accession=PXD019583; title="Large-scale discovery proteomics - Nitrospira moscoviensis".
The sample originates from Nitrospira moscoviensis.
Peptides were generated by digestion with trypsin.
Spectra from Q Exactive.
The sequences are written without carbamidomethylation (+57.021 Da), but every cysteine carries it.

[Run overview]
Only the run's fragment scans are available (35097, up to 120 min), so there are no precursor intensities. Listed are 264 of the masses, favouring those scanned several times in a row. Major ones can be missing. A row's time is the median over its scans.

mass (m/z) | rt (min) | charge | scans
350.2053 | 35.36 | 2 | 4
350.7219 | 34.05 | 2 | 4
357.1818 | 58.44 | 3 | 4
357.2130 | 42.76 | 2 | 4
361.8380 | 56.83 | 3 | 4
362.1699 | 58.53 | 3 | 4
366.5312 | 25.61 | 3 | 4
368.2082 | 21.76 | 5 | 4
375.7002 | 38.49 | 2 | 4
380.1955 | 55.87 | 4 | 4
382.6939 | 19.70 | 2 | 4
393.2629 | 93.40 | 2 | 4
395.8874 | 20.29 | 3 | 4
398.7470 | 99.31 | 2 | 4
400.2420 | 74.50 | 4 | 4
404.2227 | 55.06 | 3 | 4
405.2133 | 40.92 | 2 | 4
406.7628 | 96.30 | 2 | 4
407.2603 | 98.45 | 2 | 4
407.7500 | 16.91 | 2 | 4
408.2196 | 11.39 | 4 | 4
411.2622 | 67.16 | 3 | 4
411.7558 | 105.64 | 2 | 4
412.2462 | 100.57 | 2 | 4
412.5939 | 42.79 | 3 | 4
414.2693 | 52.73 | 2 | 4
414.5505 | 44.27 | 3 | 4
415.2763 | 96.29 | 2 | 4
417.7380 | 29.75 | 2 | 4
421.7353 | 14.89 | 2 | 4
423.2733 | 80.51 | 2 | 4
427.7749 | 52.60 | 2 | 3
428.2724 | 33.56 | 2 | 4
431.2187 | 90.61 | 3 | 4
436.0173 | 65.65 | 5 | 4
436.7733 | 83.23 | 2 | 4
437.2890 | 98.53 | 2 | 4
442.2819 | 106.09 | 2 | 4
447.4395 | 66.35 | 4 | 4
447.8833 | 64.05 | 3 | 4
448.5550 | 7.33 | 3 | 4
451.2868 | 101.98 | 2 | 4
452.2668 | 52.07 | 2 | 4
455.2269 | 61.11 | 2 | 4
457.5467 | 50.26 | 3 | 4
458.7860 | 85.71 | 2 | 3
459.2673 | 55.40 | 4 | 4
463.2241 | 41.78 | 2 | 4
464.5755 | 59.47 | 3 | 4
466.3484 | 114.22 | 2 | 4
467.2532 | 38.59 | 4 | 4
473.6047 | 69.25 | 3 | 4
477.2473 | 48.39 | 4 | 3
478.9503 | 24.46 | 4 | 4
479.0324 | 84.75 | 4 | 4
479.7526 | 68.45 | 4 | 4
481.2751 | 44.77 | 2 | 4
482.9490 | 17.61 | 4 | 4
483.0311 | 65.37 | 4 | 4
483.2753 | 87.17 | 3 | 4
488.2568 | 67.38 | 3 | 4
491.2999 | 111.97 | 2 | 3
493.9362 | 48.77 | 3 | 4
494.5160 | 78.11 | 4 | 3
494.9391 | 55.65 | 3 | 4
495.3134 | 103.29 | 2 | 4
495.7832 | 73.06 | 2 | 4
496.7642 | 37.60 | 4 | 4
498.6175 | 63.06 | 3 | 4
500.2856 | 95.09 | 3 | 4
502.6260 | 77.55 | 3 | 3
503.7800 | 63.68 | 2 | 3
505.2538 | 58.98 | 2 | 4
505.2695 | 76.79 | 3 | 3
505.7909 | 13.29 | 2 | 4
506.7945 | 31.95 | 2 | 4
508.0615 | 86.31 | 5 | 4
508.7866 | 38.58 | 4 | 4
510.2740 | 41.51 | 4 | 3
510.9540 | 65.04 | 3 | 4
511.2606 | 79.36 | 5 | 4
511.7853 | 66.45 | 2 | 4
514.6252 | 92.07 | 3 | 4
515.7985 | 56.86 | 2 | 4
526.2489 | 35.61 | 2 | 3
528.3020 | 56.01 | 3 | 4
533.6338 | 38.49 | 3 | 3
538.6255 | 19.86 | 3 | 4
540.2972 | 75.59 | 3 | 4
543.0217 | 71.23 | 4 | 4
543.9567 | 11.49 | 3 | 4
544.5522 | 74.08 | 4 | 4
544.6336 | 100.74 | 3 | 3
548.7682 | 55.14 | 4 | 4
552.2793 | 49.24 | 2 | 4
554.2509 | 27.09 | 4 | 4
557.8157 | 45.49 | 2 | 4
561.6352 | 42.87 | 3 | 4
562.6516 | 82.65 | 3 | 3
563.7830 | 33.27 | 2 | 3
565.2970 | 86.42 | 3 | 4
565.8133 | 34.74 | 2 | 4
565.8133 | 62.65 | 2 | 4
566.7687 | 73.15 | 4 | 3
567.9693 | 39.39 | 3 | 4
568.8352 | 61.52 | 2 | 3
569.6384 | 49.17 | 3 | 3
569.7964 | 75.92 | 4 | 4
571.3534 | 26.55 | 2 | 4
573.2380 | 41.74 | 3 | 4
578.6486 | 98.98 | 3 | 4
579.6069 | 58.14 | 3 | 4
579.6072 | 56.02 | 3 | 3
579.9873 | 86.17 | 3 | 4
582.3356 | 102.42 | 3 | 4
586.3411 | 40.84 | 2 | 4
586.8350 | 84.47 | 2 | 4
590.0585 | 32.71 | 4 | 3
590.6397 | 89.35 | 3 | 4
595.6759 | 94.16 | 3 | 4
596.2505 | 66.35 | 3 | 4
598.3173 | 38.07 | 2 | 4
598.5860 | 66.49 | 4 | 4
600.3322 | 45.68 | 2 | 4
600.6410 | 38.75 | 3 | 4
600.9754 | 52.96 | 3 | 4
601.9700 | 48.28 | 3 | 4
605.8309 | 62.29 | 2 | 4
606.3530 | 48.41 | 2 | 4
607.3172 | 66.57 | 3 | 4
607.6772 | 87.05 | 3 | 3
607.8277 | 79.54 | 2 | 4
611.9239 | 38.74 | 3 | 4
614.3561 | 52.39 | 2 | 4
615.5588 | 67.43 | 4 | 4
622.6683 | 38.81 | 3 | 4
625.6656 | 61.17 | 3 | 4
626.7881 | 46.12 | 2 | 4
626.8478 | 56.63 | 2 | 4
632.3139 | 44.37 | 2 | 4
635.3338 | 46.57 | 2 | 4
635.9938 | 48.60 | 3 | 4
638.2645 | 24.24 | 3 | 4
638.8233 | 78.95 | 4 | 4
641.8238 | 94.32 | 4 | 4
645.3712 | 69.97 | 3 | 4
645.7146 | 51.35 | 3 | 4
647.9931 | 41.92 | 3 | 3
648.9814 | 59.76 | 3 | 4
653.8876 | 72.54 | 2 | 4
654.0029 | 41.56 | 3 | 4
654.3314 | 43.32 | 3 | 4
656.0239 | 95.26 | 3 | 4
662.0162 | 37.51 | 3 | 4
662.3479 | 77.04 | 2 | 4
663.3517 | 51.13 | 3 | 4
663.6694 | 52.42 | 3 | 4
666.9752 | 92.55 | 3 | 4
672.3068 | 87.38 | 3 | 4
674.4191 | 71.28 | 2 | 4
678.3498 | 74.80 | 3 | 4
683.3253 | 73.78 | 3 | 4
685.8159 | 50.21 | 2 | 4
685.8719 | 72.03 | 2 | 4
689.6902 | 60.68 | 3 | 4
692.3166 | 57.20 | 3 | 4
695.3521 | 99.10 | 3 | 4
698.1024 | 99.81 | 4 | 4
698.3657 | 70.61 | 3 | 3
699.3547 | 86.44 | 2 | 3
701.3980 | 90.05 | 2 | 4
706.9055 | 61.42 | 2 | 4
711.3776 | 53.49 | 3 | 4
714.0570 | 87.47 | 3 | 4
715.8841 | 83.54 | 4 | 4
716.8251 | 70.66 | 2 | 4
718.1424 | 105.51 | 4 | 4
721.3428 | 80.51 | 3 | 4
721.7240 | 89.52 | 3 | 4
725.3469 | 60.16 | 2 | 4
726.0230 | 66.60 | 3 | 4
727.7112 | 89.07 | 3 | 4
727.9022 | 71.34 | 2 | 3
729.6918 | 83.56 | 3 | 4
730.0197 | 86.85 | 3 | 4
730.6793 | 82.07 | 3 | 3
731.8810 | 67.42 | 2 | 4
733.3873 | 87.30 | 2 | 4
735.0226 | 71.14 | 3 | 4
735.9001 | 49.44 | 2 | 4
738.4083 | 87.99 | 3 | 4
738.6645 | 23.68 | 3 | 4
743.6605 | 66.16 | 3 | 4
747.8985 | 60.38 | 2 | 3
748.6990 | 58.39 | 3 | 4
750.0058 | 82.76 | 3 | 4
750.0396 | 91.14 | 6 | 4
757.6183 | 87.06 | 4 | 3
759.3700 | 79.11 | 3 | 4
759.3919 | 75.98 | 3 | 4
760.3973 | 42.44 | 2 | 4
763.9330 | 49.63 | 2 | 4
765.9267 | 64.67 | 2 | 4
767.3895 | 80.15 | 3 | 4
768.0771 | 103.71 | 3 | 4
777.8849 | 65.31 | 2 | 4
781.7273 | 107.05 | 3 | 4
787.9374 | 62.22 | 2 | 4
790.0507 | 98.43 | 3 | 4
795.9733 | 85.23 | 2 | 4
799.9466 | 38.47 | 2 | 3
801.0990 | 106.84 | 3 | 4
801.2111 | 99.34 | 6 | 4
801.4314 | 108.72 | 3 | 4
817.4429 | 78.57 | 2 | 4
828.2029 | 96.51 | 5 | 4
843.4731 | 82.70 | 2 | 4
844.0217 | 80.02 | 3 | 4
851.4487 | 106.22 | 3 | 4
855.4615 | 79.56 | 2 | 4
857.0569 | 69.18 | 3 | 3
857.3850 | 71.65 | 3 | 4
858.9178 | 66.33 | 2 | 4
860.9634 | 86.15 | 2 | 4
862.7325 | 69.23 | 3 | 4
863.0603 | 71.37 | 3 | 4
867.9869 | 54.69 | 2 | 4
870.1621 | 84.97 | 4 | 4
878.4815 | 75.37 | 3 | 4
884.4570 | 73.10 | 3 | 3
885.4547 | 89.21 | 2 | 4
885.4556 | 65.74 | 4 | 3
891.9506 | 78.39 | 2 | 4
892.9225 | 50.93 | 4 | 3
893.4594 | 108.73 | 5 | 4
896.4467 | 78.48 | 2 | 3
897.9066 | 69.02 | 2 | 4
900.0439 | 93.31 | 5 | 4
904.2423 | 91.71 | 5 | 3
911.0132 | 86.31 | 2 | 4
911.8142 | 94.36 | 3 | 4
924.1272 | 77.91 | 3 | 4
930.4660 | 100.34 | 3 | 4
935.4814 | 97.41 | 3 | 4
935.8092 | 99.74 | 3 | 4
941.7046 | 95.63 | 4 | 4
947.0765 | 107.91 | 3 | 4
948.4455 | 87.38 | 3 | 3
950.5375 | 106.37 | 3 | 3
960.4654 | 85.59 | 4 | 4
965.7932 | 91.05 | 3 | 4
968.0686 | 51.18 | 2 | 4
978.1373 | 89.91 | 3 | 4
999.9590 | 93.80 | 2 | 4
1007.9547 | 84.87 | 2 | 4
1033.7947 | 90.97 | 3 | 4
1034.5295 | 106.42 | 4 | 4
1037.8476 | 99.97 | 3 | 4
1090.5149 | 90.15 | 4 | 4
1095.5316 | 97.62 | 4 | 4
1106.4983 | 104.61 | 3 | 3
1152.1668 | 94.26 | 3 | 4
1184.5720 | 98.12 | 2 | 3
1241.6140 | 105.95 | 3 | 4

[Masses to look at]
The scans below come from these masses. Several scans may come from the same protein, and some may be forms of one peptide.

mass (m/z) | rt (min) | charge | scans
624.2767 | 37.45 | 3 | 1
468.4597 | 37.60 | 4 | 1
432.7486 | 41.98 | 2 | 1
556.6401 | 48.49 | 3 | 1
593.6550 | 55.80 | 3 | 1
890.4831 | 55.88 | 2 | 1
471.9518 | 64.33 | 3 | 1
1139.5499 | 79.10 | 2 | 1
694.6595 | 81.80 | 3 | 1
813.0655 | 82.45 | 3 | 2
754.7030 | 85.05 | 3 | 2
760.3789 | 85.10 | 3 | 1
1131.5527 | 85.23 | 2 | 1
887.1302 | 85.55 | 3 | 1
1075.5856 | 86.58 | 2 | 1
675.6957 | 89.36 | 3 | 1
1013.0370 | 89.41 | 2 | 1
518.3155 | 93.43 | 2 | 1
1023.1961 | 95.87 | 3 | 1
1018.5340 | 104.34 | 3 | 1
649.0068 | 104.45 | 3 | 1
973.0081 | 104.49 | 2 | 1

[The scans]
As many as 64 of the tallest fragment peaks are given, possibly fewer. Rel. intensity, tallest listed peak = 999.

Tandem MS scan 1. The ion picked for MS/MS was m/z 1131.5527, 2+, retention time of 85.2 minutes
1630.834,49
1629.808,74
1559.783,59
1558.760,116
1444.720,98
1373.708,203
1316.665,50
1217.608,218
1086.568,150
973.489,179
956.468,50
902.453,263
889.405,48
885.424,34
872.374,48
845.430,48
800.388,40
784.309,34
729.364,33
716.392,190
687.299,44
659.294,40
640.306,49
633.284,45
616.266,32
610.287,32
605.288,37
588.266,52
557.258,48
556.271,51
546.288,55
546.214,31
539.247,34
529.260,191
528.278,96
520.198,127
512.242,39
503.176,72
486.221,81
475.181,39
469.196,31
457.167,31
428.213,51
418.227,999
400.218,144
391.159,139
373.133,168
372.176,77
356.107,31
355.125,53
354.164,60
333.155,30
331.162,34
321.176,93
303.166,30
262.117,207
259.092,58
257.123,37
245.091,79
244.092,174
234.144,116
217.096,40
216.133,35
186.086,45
Fragment ions: 234.144 y2 +SK, 321.176 y3 +S, 418.227 y4 +P, 546.288 y5 +Q, 716.392 y7 +GL, 845.430 y8 +E, 902.453 y9 +G, 973.489 y10 +A, 1086.568 y11 +L, 1217.608 y12 +M, 1316.665 y13 +V, 1373.708 y14 +G, 1444.720 y15 +A, 1558.760 y16 +N, 1629.808 y17 +A, 262.117 b2 +FN, 391.159 b3 +E, 520.198 b4 +E, 633.284 b5 +L, 889.405 b8 +ANA, 216.133 y2-H2O, 303.166 y3-H2O, 400.218 y4-H2O, 528.278 y5-H2O, 529.260 y5-NH3, 885.424 y9-NH3, 956.468 y10-NH3, 245.091 b2-NH3, 503.176 b4-NH3, 616.266 b5-NH3, 687.299 b6-NH3, 872.374 b8-NH3, 605.288 a5, 186.086 int. AN, 244.092 int. NE, 257.123 int. ANA, 259.092 int. EE, 354.164 int. EEL-H2O, 355.125 int. NEE-H2O, 372.176 int. EEL, 373.133 int. NEE, 428.213 int. ELAN
Match: FNEELANAGVMLAGEGLQPSSK [0.99]
Source protein: YCII-related domain-containing protein (NITMOv2_0432, A0A0K2G7D6)

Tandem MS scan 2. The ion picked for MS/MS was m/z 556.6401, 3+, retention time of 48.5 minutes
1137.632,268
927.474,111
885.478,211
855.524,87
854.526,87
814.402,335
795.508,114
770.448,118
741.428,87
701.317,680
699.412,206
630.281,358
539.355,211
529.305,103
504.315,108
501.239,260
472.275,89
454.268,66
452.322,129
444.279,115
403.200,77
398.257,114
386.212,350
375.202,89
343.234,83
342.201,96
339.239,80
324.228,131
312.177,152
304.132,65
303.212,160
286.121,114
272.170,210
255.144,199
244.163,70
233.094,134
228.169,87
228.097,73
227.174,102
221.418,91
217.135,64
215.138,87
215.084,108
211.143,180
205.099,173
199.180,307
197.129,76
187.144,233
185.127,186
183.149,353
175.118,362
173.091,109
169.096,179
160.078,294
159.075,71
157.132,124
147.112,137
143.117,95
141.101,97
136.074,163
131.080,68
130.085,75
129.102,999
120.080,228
Fragment ions: 175.118 y1 +R, 272.170 y2 +P, 386.212 y3 +N, 501.239 y4 +D, 630.281 y5 +E, 701.317 y6 +A, 814.402 y7 +L, 1137.632 y10 +PIL, 233.094 b2 +MT, 304.132 b3 +A, 403.200 b4 +V, 741.428 b7 +KPI, 255.144 y2-NH3, 215.084 b2-H2O, 286.121 b3-H2O, 205.099 a2, 375.202 a4, 324.228 int. PIL, 339.239 int. KPI, 452.322 int. KPIL
Match: MTAVKPILLAEDNPR [0.99]
Source protein: Signal transduction response regulator, receiver domain (NITMOv2_0154, A0A0K2G6V8)

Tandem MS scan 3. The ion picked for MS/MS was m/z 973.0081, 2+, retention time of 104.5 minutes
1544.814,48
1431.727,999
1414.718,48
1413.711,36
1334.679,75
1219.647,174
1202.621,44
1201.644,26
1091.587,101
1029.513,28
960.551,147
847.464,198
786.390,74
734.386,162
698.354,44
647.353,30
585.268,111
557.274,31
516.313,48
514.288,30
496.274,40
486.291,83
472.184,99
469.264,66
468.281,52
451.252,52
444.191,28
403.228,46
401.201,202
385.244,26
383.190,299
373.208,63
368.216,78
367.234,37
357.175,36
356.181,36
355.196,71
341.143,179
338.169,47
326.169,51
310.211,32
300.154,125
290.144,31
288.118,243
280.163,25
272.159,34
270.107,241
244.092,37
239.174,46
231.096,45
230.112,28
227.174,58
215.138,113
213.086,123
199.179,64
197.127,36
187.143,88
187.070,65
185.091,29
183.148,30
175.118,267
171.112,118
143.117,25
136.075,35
Fragment ions: 175.118 y1 +R, 290.144 y2 +D, 403.228 y3 +L, 516.313 y4 +I, 647.353 y5 +M, 734.386 y6 +S, 847.464 y7 +I, 960.551 y8 +I, 1091.587 y9 +M, 1219.647 y10 +Q, 1334.679 y11 +D, 1431.727 y12 +P, 1544.814 y13 +L, 171.112 b2 +IG, 300.154 b3 +E, 401.201 b4 +T, 514.288 b5 +L, 1201.644 y10-H2O, 1202.621 y10-NH3, 1413.711 y12-H2O, 383.190 b4-H2O, 496.274 b5-H2O, 143.117 a2, 272.159 a3, 373.208 a4, 486.291 a5, 185.091 int. PD-CO, 187.070 int. GE, 187.143 int. TL-CO, 197.127 int. TL-H2O, 199.179 int. II-CO, 213.086 int. PD, 215.138 int. TL, 227.174 int. II, 231.096 int. ET, 244.092 int. DQ, 270.107 int. GET-H2O, 288.118 int. GET, 326.169 int. LPD, 341.143 int. PDQ, 472.184 int. PDQM, 585.268 int. PDQMI, 698.354 int. PDQMII, 1414.718 y12-H2O+i
Match: IGETLPDQMIISMILDR [0.99]
Source protein: Sortilin N-terminal domain-containing protein (NITMOv2_0612, A0A0K2G7W5)

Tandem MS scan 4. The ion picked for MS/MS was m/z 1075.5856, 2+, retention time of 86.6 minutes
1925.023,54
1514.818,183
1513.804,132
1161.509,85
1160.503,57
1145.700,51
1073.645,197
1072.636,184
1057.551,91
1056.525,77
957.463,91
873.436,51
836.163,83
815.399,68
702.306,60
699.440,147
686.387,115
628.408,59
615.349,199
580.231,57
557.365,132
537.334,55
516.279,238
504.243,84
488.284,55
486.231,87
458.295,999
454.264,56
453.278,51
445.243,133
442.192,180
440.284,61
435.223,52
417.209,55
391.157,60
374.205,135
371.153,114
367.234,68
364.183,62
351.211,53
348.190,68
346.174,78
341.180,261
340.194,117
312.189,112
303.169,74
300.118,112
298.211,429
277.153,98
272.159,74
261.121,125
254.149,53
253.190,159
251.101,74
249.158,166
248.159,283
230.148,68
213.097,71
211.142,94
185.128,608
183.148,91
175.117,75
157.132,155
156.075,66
Fragment ions: 248.159 y2 +TK, 458.295 y4 +PL, 557.365 y5 +V, 699.440 y7 +AA, 1072.636 y10 +PYI, 185.128 b2 +IA, 298.211 b3 +L, 230.148 y2-H2O, 440.284 y4-H2O, 157.132 a2, 300.118 int. PSD, 312.189 int. PLT, 346.174 int. LYS-H2O, 348.190 int. ALY, 364.183 int. LYS, 371.153 int. PSDA, 374.205 int. PYI, 435.223 int. ALYS, 442.192 int. PSDAA, 445.243 int. APYI, 516.279 int. PYIAA, 615.349 int. PYIAAV, 1073.645 y10+i
Match: IALYSSPSDAAPYIAAVPLTK with an M+2 precursor [0.90]
Source protein: Uncharacterized protein (NITMOv2_4014, A0A0K2GHF9)

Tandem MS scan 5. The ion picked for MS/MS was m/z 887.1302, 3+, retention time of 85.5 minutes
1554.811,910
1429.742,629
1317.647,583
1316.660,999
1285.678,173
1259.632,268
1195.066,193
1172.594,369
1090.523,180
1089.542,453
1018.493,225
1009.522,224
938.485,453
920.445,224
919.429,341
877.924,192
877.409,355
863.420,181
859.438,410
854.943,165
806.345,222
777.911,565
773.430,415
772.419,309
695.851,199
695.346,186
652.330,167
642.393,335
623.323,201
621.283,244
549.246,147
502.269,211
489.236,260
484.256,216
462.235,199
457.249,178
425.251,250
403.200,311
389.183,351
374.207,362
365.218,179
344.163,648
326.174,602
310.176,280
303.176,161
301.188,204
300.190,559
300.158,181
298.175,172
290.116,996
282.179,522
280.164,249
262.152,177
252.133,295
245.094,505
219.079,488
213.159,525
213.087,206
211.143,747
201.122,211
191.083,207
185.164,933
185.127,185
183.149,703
Fragment ions: 310.176 y2 +YK, 652.330 y6, 938.485 y9 +GTK, 1009.522 y10 +A, 1172.594 y11 +Y, 1285.678 y12 +I, 1554.811 y15 +PAT, 777.911 y15²⁺, 859.438 y16²⁺ +Y, 213.159 b2 +VI, 300.190 b3 +S, 502.269 b5 +MA, 1089.542 b21²⁺, 282.179 b3-H2O, 484.256 b5-H2O, 185.164 a2, 290.116 int. SMA, 374.207 int. PIY, 403.200 int. ISMA, 489.236 int. DPIY
Match: VISMAIDPIYPATIYAGTKGDAVYK with an M+2 precursor [0.99]
Source protein: Sortilin N-terminal domain-containing protein (NITMOv2_0612, A0A0K2G7W5)

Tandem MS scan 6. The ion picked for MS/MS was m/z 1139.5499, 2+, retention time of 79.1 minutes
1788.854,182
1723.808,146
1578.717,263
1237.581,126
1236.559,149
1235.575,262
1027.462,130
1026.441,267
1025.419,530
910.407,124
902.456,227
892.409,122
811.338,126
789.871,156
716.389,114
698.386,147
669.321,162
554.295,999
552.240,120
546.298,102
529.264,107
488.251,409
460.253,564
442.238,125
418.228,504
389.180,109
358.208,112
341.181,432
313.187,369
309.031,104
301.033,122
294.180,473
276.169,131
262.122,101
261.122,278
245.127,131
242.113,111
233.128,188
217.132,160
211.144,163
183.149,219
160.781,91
Compared with scan 1, this peptide measures about 15.99 Da heavier. Recurring here: that scan's b2, y4, y5, y7 and y9.
Fragment ions: 418.228 y4, 546.298 y5 +Q, 716.389 y7 +GL, 902.456 y9 +GE, 262.122 b2 +FN, 529.264 y5-NH3, 698.386 y7-H2O
Match: FNEELANAGVM(+15.99)LAGEGLQPSSK [0.60]
Source protein: YCII-related domain-containing protein (NITMOv2_0432, A0A0K2G7D6), if the peptide is right

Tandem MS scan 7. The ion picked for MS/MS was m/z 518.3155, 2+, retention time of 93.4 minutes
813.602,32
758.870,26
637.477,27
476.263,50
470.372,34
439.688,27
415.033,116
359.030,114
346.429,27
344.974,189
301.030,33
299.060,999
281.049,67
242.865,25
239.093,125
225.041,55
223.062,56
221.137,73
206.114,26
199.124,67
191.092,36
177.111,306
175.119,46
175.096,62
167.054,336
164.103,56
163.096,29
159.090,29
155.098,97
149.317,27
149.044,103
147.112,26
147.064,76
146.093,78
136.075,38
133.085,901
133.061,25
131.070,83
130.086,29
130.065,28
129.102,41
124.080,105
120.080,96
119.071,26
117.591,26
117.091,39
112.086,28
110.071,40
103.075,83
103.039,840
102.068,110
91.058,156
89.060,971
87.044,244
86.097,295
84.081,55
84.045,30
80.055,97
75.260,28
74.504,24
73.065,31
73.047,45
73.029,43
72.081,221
Fragment ions: nothing assigned
Match: none found

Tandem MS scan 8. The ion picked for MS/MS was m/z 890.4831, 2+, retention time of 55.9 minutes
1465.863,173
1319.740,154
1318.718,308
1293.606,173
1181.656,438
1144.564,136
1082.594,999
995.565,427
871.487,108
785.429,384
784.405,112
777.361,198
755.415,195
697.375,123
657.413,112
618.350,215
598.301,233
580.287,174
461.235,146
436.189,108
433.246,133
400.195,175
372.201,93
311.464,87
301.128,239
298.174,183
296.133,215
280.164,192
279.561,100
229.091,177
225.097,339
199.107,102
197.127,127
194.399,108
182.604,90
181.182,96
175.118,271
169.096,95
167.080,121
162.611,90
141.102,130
Fragment ions: 175.118 y1 +R, 785.429 y7, 995.565 y9 +PL, 1082.594 y10 +S, 1181.656 y11 +V, 1318.718 y12 +H, 199.107 b2 +TP, 298.174 b3 +V, 461.235 b4 +Y, 598.301 b5 +H, 697.375 b6 +V, 784.405 b7 +S, 280.164 b3-H2O, 580.287 b5-H2O, 197.127 int. PV, 301.128 int. YH, 400.195 int. VYH
Match: TPVYHVSPLPPGPYVR with an M+1 precursor [0.99]
Source protein: histidine kinase (NITMOv2_0153, A0A0K2G6M1)

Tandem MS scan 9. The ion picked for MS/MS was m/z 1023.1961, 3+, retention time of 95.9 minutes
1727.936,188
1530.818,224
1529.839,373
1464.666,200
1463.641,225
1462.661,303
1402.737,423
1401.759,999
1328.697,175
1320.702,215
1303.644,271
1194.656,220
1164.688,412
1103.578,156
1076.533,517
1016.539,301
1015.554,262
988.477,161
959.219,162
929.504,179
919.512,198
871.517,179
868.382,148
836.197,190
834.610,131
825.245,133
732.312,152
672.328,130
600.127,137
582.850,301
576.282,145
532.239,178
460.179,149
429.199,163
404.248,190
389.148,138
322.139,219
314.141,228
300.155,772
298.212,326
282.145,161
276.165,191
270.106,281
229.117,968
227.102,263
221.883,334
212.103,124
Fragment ions: 404.248 y4, 929.504 y8, 1401.759 y12, 1529.839 y13 +K, 1194.656 y22²⁺, 229.117 b2 +DL, 300.155 b3 +A, 429.199 b4 +E, 282.145 b3-H2O, 732.312 b7-H2O, 322.139 int. SYA
Match: DLAESYALGANAYVVKPVEFHQFLSAVK with an M+1 precursor [0.85]
Source protein: Signal transduction response regulator, receiver domain (NITMOv2_0154, A0A0K2G6V8)

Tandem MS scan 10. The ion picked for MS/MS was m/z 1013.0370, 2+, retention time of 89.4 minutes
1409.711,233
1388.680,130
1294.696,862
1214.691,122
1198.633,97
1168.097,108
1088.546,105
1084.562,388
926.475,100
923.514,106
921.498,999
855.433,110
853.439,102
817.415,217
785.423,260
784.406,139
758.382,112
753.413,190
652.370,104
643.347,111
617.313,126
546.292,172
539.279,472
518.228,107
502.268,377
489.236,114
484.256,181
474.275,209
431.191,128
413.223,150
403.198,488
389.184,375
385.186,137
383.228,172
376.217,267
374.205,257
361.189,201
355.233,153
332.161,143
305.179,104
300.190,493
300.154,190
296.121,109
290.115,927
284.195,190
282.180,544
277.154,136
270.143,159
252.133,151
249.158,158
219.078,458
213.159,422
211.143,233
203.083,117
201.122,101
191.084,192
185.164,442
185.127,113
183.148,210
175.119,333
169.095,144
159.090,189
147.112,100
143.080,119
Fragment ions: 147.112 y1 +K, 305.179 y3 +GT, 376.217 y4 +A, 539.279 y5 +Y, 753.413 y7 +TI, 921.498 y9 +PA, 1084.562 y10 +Y, 1294.696 y12 +PI, 1409.711 y13 +D, 213.159 b2 +VI, 300.190 b3 +S, 502.268 b5 +MA, 282.180 b3-H2O, 413.223 b4-H2O, 484.256 b5-H2O, 185.164 a2, 474.275 a5, 169.095 int. PA, 183.148 int. PI-CO, 185.127 int. AI, 191.084 int. SM-CO, 201.122 int. IS, 203.083 int. MA, 211.143 int. PI, 219.078 int. SM, 249.158 int. IY-CO, 252.133 int. PAT-H2O, 270.143 int. PAT, 277.154 int. IY, 290.115 int. SMA, 300.154 int. AID, 332.161 int. ISM, 374.205 int. PIY, 383.228 int. PATI, 403.198 int. ISMA, 431.191 int. MAID, 546.292 int. PATIY
Match: VISMAIDPIYPATIYAGTK with an M+1 precursor [0.99]
Source protein: Sortilin N-terminal domain-containing protein (NITMOv2_0612, A0A0K2G7W5)

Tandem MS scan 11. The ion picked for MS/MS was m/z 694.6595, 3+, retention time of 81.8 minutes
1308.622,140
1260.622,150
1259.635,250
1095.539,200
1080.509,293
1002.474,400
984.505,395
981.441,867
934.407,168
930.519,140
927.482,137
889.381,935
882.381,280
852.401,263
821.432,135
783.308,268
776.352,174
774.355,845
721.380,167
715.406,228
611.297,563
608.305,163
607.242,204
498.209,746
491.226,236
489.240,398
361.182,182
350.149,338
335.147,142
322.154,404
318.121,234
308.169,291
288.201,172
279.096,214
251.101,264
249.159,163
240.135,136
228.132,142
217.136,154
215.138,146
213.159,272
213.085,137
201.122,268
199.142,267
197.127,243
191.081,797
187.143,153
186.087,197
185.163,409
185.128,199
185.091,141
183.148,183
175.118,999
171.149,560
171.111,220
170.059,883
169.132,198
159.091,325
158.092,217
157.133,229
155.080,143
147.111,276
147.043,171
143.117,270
Fragment ions: 175.118 y1 +R, 335.147 y2 +C, 498.209 y3 +Y, 611.297 y4 +L, 774.355 y5 +Y, 889.381 y6 +D, 1002.474 y7 +L, 199.142 b2 +VV, 852.401 b8, 981.441 b9 +E, 491.226 b9²⁺, 1080.509 b10 +V, 1308.622 b12 +LD, 158.092 y1-NH3, 318.121 y2-NH3, 171.149 a2
Match: VVLCHDGAEVLDYLYCR [0.99]
Source protein: Signal transduction response regulator, receiver domain (NITMOv2_0154, A0A0K2G6V8)

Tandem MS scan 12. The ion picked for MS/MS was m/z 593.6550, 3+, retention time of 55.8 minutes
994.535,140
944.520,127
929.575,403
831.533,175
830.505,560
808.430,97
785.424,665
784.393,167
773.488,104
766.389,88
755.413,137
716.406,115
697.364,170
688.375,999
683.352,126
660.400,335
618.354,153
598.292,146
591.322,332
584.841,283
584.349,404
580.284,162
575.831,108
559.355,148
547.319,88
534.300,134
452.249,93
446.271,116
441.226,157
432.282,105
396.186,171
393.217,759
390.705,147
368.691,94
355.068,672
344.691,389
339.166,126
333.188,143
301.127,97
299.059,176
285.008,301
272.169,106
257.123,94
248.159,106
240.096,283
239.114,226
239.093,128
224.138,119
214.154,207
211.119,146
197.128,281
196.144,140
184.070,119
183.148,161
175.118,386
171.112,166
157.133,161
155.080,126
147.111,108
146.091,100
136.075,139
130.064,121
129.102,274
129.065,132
Fragment ions: 175.118 y1 +R, 534.300 y4 +PYV, 591.322 y5 +G, 688.375 y6 +P, 344.691 y6²⁺, 785.424 y7 +P, 393.217 y7²⁺, 598.292 b5, 697.364 b6 +V, 784.393 b7 +S, 441.226 b8²⁺ +P, 994.535 b9 +L, 580.284 b5-H2O, 766.389 b7-H2O, 171.112 a2, 683.352 int. PVYHVS, 136.075 imm(Y)
Match: TPVYHVSPLPPGPYVR [0.99]
Source protein: histidine kinase (NITMOv2_0153, A0A0K2G6M1)
Likely co-fragmented peptide: QQVGLTLLGTR, 2+, precursor 593.35. Ions: 257.123 b2, 333.188 y3, 446.271 y4, 559.355 y5, 660.400 y6, 773.488 y7, 830.505 y8, 929.575 y9

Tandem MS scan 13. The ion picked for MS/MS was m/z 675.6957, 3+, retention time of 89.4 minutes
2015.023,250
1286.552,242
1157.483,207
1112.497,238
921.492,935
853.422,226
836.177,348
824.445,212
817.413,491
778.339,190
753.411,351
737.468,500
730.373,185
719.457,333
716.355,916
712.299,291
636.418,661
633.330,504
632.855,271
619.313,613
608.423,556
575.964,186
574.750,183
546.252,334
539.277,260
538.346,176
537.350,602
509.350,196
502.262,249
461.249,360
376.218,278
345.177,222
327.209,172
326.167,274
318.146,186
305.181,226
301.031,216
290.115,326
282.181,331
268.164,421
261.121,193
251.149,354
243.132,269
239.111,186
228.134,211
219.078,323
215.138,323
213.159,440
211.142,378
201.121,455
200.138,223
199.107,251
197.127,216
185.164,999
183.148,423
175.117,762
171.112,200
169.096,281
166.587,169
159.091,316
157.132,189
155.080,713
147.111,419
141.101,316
Fragment ions: 147.111 y1 +K, 305.181 y3 +GT, 376.218 y4 +A, 539.277 y5 +Y, 753.411 y7 +TI, 824.445 y8 +A, 921.492 y9 +P, 461.249 y9²⁺, 213.159 b2 +VI, 502.262 b5 +SMA, 730.373 b7 +ID, 282.181 b3-H2O, 185.164 a2, 290.115 int. SMA, 326.167 int. IDP
Match: VISMAIDPIYPATIYAGTK with an M+1 precursor [0.99]
Source protein: Sortilin N-terminal domain-containing protein (NITMOv2_0612, A0A0K2G7W5)

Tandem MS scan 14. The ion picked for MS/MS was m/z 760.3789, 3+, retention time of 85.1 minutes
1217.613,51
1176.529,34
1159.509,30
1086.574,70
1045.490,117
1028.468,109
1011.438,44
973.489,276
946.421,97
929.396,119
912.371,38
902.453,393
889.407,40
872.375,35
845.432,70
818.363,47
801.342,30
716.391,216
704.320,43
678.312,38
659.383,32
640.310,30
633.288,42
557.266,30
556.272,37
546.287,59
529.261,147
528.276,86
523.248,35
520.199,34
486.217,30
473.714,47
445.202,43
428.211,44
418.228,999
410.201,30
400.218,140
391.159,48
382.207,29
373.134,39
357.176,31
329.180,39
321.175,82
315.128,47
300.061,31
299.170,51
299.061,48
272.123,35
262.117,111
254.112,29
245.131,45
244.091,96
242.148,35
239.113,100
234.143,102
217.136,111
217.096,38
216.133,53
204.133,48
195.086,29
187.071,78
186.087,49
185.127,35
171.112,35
Fragment ions: 234.143 y2 +SK, 321.175 y3 +S, 418.228 y4 +P, 546.287 y5 +Q, 716.391 y7 +GL, 845.432 y8 +E, 902.453 y9 +G, 973.489 y10 +A, 1086.574 y11 +L, 262.117 b2 +FN, 391.159 b3 +E, 520.199 b4 +E, 633.288 b5 +L, 704.320 b6 +A, 818.363 b7 +N, 889.407 b8 +A, 946.421 b9 +G, 1045.490 b10 +V, 216.133 y2-H2O, 400.218 y4-H2O, 528.276 y5-H2O, 529.261 y5-NH3, 801.342 b7-NH3, 872.375 b8-NH3, 929.396 b9-NH3, 1028.468 b10-NH3, 171.112 int. GL, 185.127 int. LA, 186.087 int. AN, 187.071 int. GE, 242.148 int. LQ, 244.091 int. NE, 254.112 int. PSS-H2O, 272.123 int. PSS, 299.170 int. LAN, 315.128 int. AGEG, 357.176 int. GEGL, 373.134 int. NEE, 428.211 int. ELAN, 486.217 int. NEEL
Match: FNEELANAGVM(+15.99)LAGEGLQPSSK with an M+1 precursor [0.90]
Source protein: YCII-related domain-containing protein (NITMOv2_0432, A0A0K2G7D6)

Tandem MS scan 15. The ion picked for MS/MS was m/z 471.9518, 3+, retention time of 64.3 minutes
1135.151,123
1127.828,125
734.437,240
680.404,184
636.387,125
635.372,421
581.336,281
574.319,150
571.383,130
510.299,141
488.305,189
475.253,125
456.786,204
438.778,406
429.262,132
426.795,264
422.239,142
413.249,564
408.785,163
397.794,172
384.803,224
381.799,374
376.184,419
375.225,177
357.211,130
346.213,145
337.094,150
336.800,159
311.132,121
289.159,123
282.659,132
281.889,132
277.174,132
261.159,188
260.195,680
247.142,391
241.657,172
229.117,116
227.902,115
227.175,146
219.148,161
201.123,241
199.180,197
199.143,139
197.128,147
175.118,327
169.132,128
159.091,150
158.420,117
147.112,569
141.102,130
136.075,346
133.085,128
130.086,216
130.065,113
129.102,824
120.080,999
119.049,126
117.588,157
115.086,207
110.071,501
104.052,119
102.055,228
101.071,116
Fragment ions: 147.112 y1 +K, 260.195 y2 +L, 375.225 y3 +D, 488.305 y4 +L, 635.372 y5 +F, 734.437 y6 +V, 413.249 b4, 510.299 b5 +P, 581.336 b6 +A, 680.404 b7 +V, 129.102 y1-H2O, 130.086 y1-NH3, 357.211 y3-H2O, 141.102 b3-H2O²⁺, 247.142 b5-NH3²⁺, 282.659 b6-NH3²⁺, 376.184 int. FLD, 475.253 int. VFLD, 120.080 imm(F)
Match: LKGNPAVVFLDLK [0.99]
Source protein: Signal transduction response regulator, receiver domain (NITMOv2_0154, A0A0K2G6V8)

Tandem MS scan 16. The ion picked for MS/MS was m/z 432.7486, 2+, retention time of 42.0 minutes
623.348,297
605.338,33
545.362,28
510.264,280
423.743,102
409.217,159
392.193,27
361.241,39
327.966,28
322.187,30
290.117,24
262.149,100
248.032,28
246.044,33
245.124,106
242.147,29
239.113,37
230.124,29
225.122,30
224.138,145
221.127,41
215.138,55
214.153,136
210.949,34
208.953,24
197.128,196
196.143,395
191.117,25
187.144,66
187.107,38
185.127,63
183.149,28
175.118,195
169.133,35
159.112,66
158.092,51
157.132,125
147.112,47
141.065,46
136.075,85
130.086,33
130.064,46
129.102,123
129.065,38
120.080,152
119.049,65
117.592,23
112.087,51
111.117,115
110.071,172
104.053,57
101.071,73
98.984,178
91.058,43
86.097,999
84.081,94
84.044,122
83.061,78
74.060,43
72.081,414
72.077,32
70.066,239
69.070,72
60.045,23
Fragment ions: 175.118 y1 +R, 262.149 y2 +S, 409.217 y3 +F, 510.264 y4 +T, 623.348 y5 +L, 242.147 b2 +QL, 158.092 y1-NH3, 245.124 y2-NH3, 392.193 y3-NH3, 605.338 y5-H2O, 224.138 b2-H2O, 225.122 b2-NH3, 101.071 a1, 214.153 a2, 423.743 p-H2O²⁺, 187.144 int. LT-CO, 197.128 int. LT-H2O, 215.138 int. LT, 60.045 imm(S), 74.060 imm(T), 84.044 imm(Q-NH3), 86.097 imm(L/I), 112.087 imm(R-NH3), 120.080 imm(F)
Match: QLLTFSR [0.99]
Source protein: histidine kinase (NITMOv2_0153, A0A0K2G6M1)

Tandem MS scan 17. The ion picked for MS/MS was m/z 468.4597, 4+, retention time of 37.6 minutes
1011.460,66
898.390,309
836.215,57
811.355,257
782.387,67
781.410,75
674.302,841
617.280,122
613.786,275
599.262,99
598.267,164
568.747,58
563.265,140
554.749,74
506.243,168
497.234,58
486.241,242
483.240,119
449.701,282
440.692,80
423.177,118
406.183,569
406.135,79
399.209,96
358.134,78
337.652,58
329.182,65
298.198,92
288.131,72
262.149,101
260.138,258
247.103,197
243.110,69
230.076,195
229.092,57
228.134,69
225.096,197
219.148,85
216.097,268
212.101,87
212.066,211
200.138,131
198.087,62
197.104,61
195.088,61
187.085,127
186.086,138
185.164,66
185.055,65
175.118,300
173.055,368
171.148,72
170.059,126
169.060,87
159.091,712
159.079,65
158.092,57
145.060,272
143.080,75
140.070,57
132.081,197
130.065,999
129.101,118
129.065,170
Fragment ions: 175.118 y1 +R, 262.149 y2 +S, 399.209 y3 +H, 486.241 y4 +S, 617.280 y5 +M, 674.302 y6 +G, 337.652 y6²⁺, 811.355 y7 +H, 406.183 y7²⁺, 898.390 y8 +S, 449.701 y8²⁺, 506.243 y9²⁺ +L, 563.265 y10²⁺ +N, 613.786 y11²⁺ +T, 173.055 b2 +DG, 230.076 b3 +G, 358.134 b4 +Q, 599.262 b11²⁺, 158.092 y1-NH3, 440.692 y8-H2O²⁺, 497.234 y9-H2O²⁺, 554.749 y10-NH3²⁺, 212.066 b3-H2O, 145.060 a2, 186.086 int. GQ, 195.088 int. HG, 197.104 int. SH-CO, 198.087 int. TN-H2O, 200.138 int. NL-CO, 216.097 int. TN, 225.096 int. SH, 228.134 int. NL, 243.110 int. GGQ, 260.138 int. TW-CO, 288.131 int. TW, 329.182 int. TNL, 159.091 imm(W)
Match: DGGQTWTNLSHGMSHSR [0.99]
Source protein: Sortilin N-terminal domain-containing protein (NITMOv2_0612, A0A0K2G7W5)

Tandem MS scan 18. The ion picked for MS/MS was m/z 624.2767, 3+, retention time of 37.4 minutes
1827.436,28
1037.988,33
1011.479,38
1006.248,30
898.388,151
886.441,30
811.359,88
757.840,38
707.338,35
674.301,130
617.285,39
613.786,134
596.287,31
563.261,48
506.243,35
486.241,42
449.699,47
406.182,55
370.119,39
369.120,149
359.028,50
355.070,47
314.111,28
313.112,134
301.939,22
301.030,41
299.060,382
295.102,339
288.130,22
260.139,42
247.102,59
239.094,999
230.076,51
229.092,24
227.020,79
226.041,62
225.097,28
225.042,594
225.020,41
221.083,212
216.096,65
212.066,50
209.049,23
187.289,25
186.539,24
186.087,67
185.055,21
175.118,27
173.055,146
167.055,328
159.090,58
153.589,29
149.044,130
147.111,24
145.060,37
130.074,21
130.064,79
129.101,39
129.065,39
Same neutral mass as scan 17, at another charge and at about the same time. Recurring here: scan 17's y6, y7, y7²⁺, y8, y8²⁺, y9²⁺, y10²⁺ and y11²⁺.
Fragment ions: 175.118 y1 +R, 486.241 y4 +SHS, 617.285 y5 +M, 674.301 y6 +G, 811.359 y7 +H, 406.182 y7²⁺, 898.388 y8 +S, 449.699 y8²⁺, 1011.479 y9 +L, 506.243 y9²⁺, 563.261 y10²⁺ +N, 613.786 y11²⁺ +T, 173.055 b2 +DG, 230.076 b3 +G, 212.066 b3-H2O, 145.060 a2, 159.090 imm(W)
Match: DGGQTWTNLSHGMSHSR [0.99]
Source protein: Sortilin N-terminal domain-containing protein (NITMOv2_0612, A0A0K2G7W5)

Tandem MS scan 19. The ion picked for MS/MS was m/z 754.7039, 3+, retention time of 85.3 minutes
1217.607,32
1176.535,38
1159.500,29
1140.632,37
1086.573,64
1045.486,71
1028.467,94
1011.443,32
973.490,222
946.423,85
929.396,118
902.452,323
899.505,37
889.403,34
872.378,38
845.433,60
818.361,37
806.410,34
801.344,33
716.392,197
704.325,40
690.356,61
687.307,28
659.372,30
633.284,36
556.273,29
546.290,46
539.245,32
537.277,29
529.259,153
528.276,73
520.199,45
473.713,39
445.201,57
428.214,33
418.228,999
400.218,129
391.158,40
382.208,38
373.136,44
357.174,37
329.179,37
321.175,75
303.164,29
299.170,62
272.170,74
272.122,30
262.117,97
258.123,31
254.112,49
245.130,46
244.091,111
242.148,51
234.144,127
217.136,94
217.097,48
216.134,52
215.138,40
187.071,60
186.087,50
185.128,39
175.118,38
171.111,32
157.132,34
The same neutral mass as scan 1, in a different charge state and at about the same time. Recurring here: scan 1's y4, y5, y7, y8, y9, y10, y11 and y12.
Fragment ions: 234.144 y2 +SK, 321.175 y3 +S, 418.228 y4 +P, 546.290 y5 +Q, 659.372 y6 +L, 716.392 y7 +G, 845.433 y8 +E, 902.452 y9 +G, 973.490 y10 +A, 1086.573 y11 +L, 1217.607 y12 +M, 262.117 b2 +FN, 391.158 b3 +E, 520.199 b4 +E, 633.284 b5 +L, 704.325 b6 +A, 818.361 b7 +N, 889.403 b8 +A, 946.423 b9 +G, 1045.486 b10 +V, 1176.535 b11 +M, 216.134 y2-H2O, 303.164 y3-H2O, 400.218 y4-H2O, 528.276 y5-H2O, 529.259 y5-NH3, 806.410 y17-H2O²⁺, 801.344 b7-NH3, 872.378 b8-NH3, 929.396 b9-NH3, 1028.467 b10-NH3, 1159.500 b11-NH3, 157.132 int. LA-CO, 171.111 int. GL, 185.128 int. LA, 186.087 int. AN, 187.071 int. GE, 217.136 int. ML-CO, 242.148 int. LQ, 244.091 int. NE, 245.130 int. ML, 254.112 int. PSS-H2O, 272.122 int. PSS, 299.170 int. LAN, 357.174 int. GEGL, 373.136 int. NEE, 428.214 int. ELAN
Match: FNEELANAGVMLAGEGLQPSSK [0.99]
Source protein: YCII-related domain-containing protein (NITMOv2_0432, A0A0K2G7D6)

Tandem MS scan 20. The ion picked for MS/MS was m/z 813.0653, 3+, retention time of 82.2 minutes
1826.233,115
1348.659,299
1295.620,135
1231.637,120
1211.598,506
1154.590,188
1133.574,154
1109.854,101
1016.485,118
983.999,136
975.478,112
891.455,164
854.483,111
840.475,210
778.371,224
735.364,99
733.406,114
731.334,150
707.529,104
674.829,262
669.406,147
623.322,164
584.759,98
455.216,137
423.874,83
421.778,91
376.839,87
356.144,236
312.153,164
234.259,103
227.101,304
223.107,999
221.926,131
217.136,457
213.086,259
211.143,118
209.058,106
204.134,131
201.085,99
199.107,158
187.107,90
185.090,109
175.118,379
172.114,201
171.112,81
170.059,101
Fragment ions: 175.118 y1 +R, 840.475 y7, 1154.590 y10 +PGC, 1211.598 y11 +G, 1348.659 y12 +H, 674.829 y12²⁺, 217.136 a2, 356.144 int. PEE, 455.216 int. PEEV
Match: MLPEEVEFIHGPGCPVCVLPR with an M+1 precursor [0.90]
Source protein: Hydrogenase expression/formation protein (hypD, A0A088N9K3)

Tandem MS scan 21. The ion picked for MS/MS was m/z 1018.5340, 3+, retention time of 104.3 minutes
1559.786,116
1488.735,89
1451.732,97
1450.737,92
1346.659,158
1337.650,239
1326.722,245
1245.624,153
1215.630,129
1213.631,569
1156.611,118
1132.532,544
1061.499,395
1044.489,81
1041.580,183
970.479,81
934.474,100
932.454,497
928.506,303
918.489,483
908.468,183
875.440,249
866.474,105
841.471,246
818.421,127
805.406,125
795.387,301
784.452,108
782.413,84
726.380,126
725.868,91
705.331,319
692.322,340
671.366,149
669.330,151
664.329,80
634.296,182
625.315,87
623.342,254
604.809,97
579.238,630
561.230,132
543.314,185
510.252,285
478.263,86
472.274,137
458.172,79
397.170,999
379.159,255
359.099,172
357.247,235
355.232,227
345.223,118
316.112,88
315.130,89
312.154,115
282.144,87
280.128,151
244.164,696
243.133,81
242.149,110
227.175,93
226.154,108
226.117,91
Fragment ions: 345.223 y3 +AVR, 634.296 y5 +CE, 705.331 y6 +A, 818.421 y7 +I, 875.440 y8 +G, 932.454 y9 +G, 1061.499 y10 +E, 1132.532 y11 +A, 1245.624 y12 +L, 1346.659 y13 +T, 1488.735 y15 +AA, 227.175 b2 +IL, 355.232 b3 +Q, 1337.650 b12, 1450.737 b13 +L, 242.149 int. GIA, 312.154 int. PVD, 315.130 int. AEGG, 316.112 int. DAE, 625.315 int. PVDAEL, 1451.732 b13+i
Match: ILQLEDNPVDAELIAATLAEGGIACEAVR with an M+2 precursor [0.90]
Source protein: histidine kinase (NITMOv2_0153, A0A0K2G6M1)

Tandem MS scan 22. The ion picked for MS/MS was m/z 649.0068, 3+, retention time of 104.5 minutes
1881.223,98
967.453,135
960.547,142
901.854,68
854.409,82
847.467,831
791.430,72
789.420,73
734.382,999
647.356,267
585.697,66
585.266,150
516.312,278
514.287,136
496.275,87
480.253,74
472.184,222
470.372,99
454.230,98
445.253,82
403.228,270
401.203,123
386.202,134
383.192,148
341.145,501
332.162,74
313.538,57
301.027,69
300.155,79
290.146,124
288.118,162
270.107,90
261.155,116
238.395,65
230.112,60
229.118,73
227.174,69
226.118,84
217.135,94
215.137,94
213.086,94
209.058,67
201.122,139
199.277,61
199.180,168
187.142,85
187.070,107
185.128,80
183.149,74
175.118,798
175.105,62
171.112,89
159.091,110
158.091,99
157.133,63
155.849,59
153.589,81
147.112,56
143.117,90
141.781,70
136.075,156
Same neutral mass as scan 3, at another charge and at about the same time. Shared peaks include scan 3's y1, y2, y3, y4, y5, y6, y7 and y8.
Fragment ions: 175.118 y1 +R, 290.146 y2 +D, 403.228 y3 +L, 516.312 y4 +I, 647.356 y5 +M, 734.382 y6 +S, 847.467 y7 +I, 960.547 y8 +I, 171.112 b2 +IG, 300.155 b3 +E, 401.203 b4 +T, 514.287 b5 +L, 854.409 b8 +PDQ, 158.091 y1-NH3, 386.202 y3-NH3, 383.192 b4-H2O, 496.275 b5-H2O, 967.453 b9-H2O, 143.117 a2, 187.070 int. GE, 187.142 int. TL-CO, 199.180 int. II-CO, 201.122 int. IS, 213.086 int. PD, 215.137 int. TL, 227.174 int. II, 229.118 int. LD, 270.107 int. GET-H2O, 288.118 int. GET, 332.162 int. ISM, 341.145 int. PDQ, 454.230 int. LPDQ, 472.184 int. PDQM, 585.266 int. PDQMI
Match: IGETLPDQMIISMILDR [0.99]
Source protein: Sortilin N-terminal domain-containing protein (NITMOv2_0612, A0A0K2G7W5)

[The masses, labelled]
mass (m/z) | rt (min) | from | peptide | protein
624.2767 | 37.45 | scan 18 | DGGQTWTNLSHGMSHSR | Sortilin N-terminal domain-containing protein (A0A0K2G7W5)
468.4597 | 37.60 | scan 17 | DGGQTWTNLSHGMSHSR | Sortilin N-terminal domain-containing protein (A0A0K2G7W5)
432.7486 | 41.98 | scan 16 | QLLTFSR | histidine kinase (A0A0K2G6M1)
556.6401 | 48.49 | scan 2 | MTAVKPILLAEDNPR | Signal transduction response regulator, receiver domain (A0A0K2G6V8)
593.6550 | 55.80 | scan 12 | TPVYHVSPLPPGPYVR | histidine kinase (A0A0K2G6M1)
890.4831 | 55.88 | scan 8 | TPVYHVSPLPPGPYVR with an M+1 precursor | histidine kinase (A0A0K2G6M1)
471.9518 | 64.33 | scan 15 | LKGNPAVVFLDLK | Signal transduction response regulator, receiver domain (A0A0K2G6V8)
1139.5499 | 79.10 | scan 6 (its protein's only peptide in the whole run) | FNEELANAGVM(+15.99)LAGEGLQPSSK (uncertain) | YCII-related domain-containing protein (A0A0K2G7D6), if the peptide is right (rests on one peptide)
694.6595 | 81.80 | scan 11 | VVLCHDGAEVLDYLYCR | Signal transduction response regulator, receiver domain (A0A0K2G6V8)
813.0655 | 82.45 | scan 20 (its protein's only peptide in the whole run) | MLPEEVEFIHGPGCPVCVLPR with an M+1 precursor | hypD (rests on one peptide)
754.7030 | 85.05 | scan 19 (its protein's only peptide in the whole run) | FNEELANAGVMLAGEGLQPSSK | YCII-related domain-containing protein (A0A0K2G7D6) (rests on one peptide)
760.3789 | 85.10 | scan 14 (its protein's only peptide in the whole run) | FNEELANAGVM(+15.99)LAGEGLQPSSK with an M+1 precursor | YCII-related domain-containing protein (A0A0K2G7D6) (rests on one peptide)
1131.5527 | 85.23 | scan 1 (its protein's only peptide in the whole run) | FNEELANAGVMLAGEGLQPSSK | YCII-related domain-containing protein (A0A0K2G7D6) (rests on one peptide)
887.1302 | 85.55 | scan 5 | VISMAIDPIYPATIYAGTKGDAVYK with an M+2 precursor | Sortilin N-terminal domain-containing protein (A0A0K2G7W5)
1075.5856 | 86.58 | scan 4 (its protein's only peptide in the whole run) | IALYSSPSDAAPYIAAVPLTK with an M+2 precursor | Uncharacterized protein (A0A0K2GHF9) (rests on one peptide)
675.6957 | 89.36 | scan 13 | VISMAIDPIYPATIYAGTK with an M+1 precursor | Sortilin N-terminal domain-containing protein (A0A0K2G7W5)
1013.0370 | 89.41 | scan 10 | VISMAIDPIYPATIYAGTK with an M+1 precursor | Sortilin N-terminal domain-containing protein (A0A0K2G7W5)
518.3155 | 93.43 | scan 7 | unlabelled | -
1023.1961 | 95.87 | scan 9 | DLAESYALGANAYVVKPVEFHQFLSAVK with an M+1 precursor | Signal transduction response regulator, receiver domain (A0A0K2G6V8)
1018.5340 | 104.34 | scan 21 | ILQLEDNPVDAELIAATLAEGGIACEAVR with an M+2 precursor | histidine kinase (A0A0K2G6M1)
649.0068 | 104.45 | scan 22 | IGETLPDQMIISMILDR | Sortilin N-terminal domain-containing protein (A0A0K2G7W5)
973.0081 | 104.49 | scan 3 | IGETLPDQMIISMILDR | Sortilin N-terminal domain-containing protein (A0A0K2G7W5)

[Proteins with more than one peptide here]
- Scans 2, 9, 11 and 15: 4 peptides of Signal transduction response regulator, receiver domain (NITMOv2_0154, A0A0K2G6V8). These scans cover residues 1-15, 33-49, 56-68 and 103-130 of its 151 residues.
- Scans 3, 5, 10, 13, 17, 18 and 22: 4 peptides of Sortilin N-terminal domain-containing protein (NITMOv2_0612, A0A0K2G7W5). These scans cover residues 49-90 and 244-260 of its 338 residues.
- Scans 8, 12, 16 and 21: 3 peptides of histidine kinase (NITMOv2_0153, A0A0K2G6M1). These scans cover residues 7-35, 208-214 and 297-312 of its 544 residues.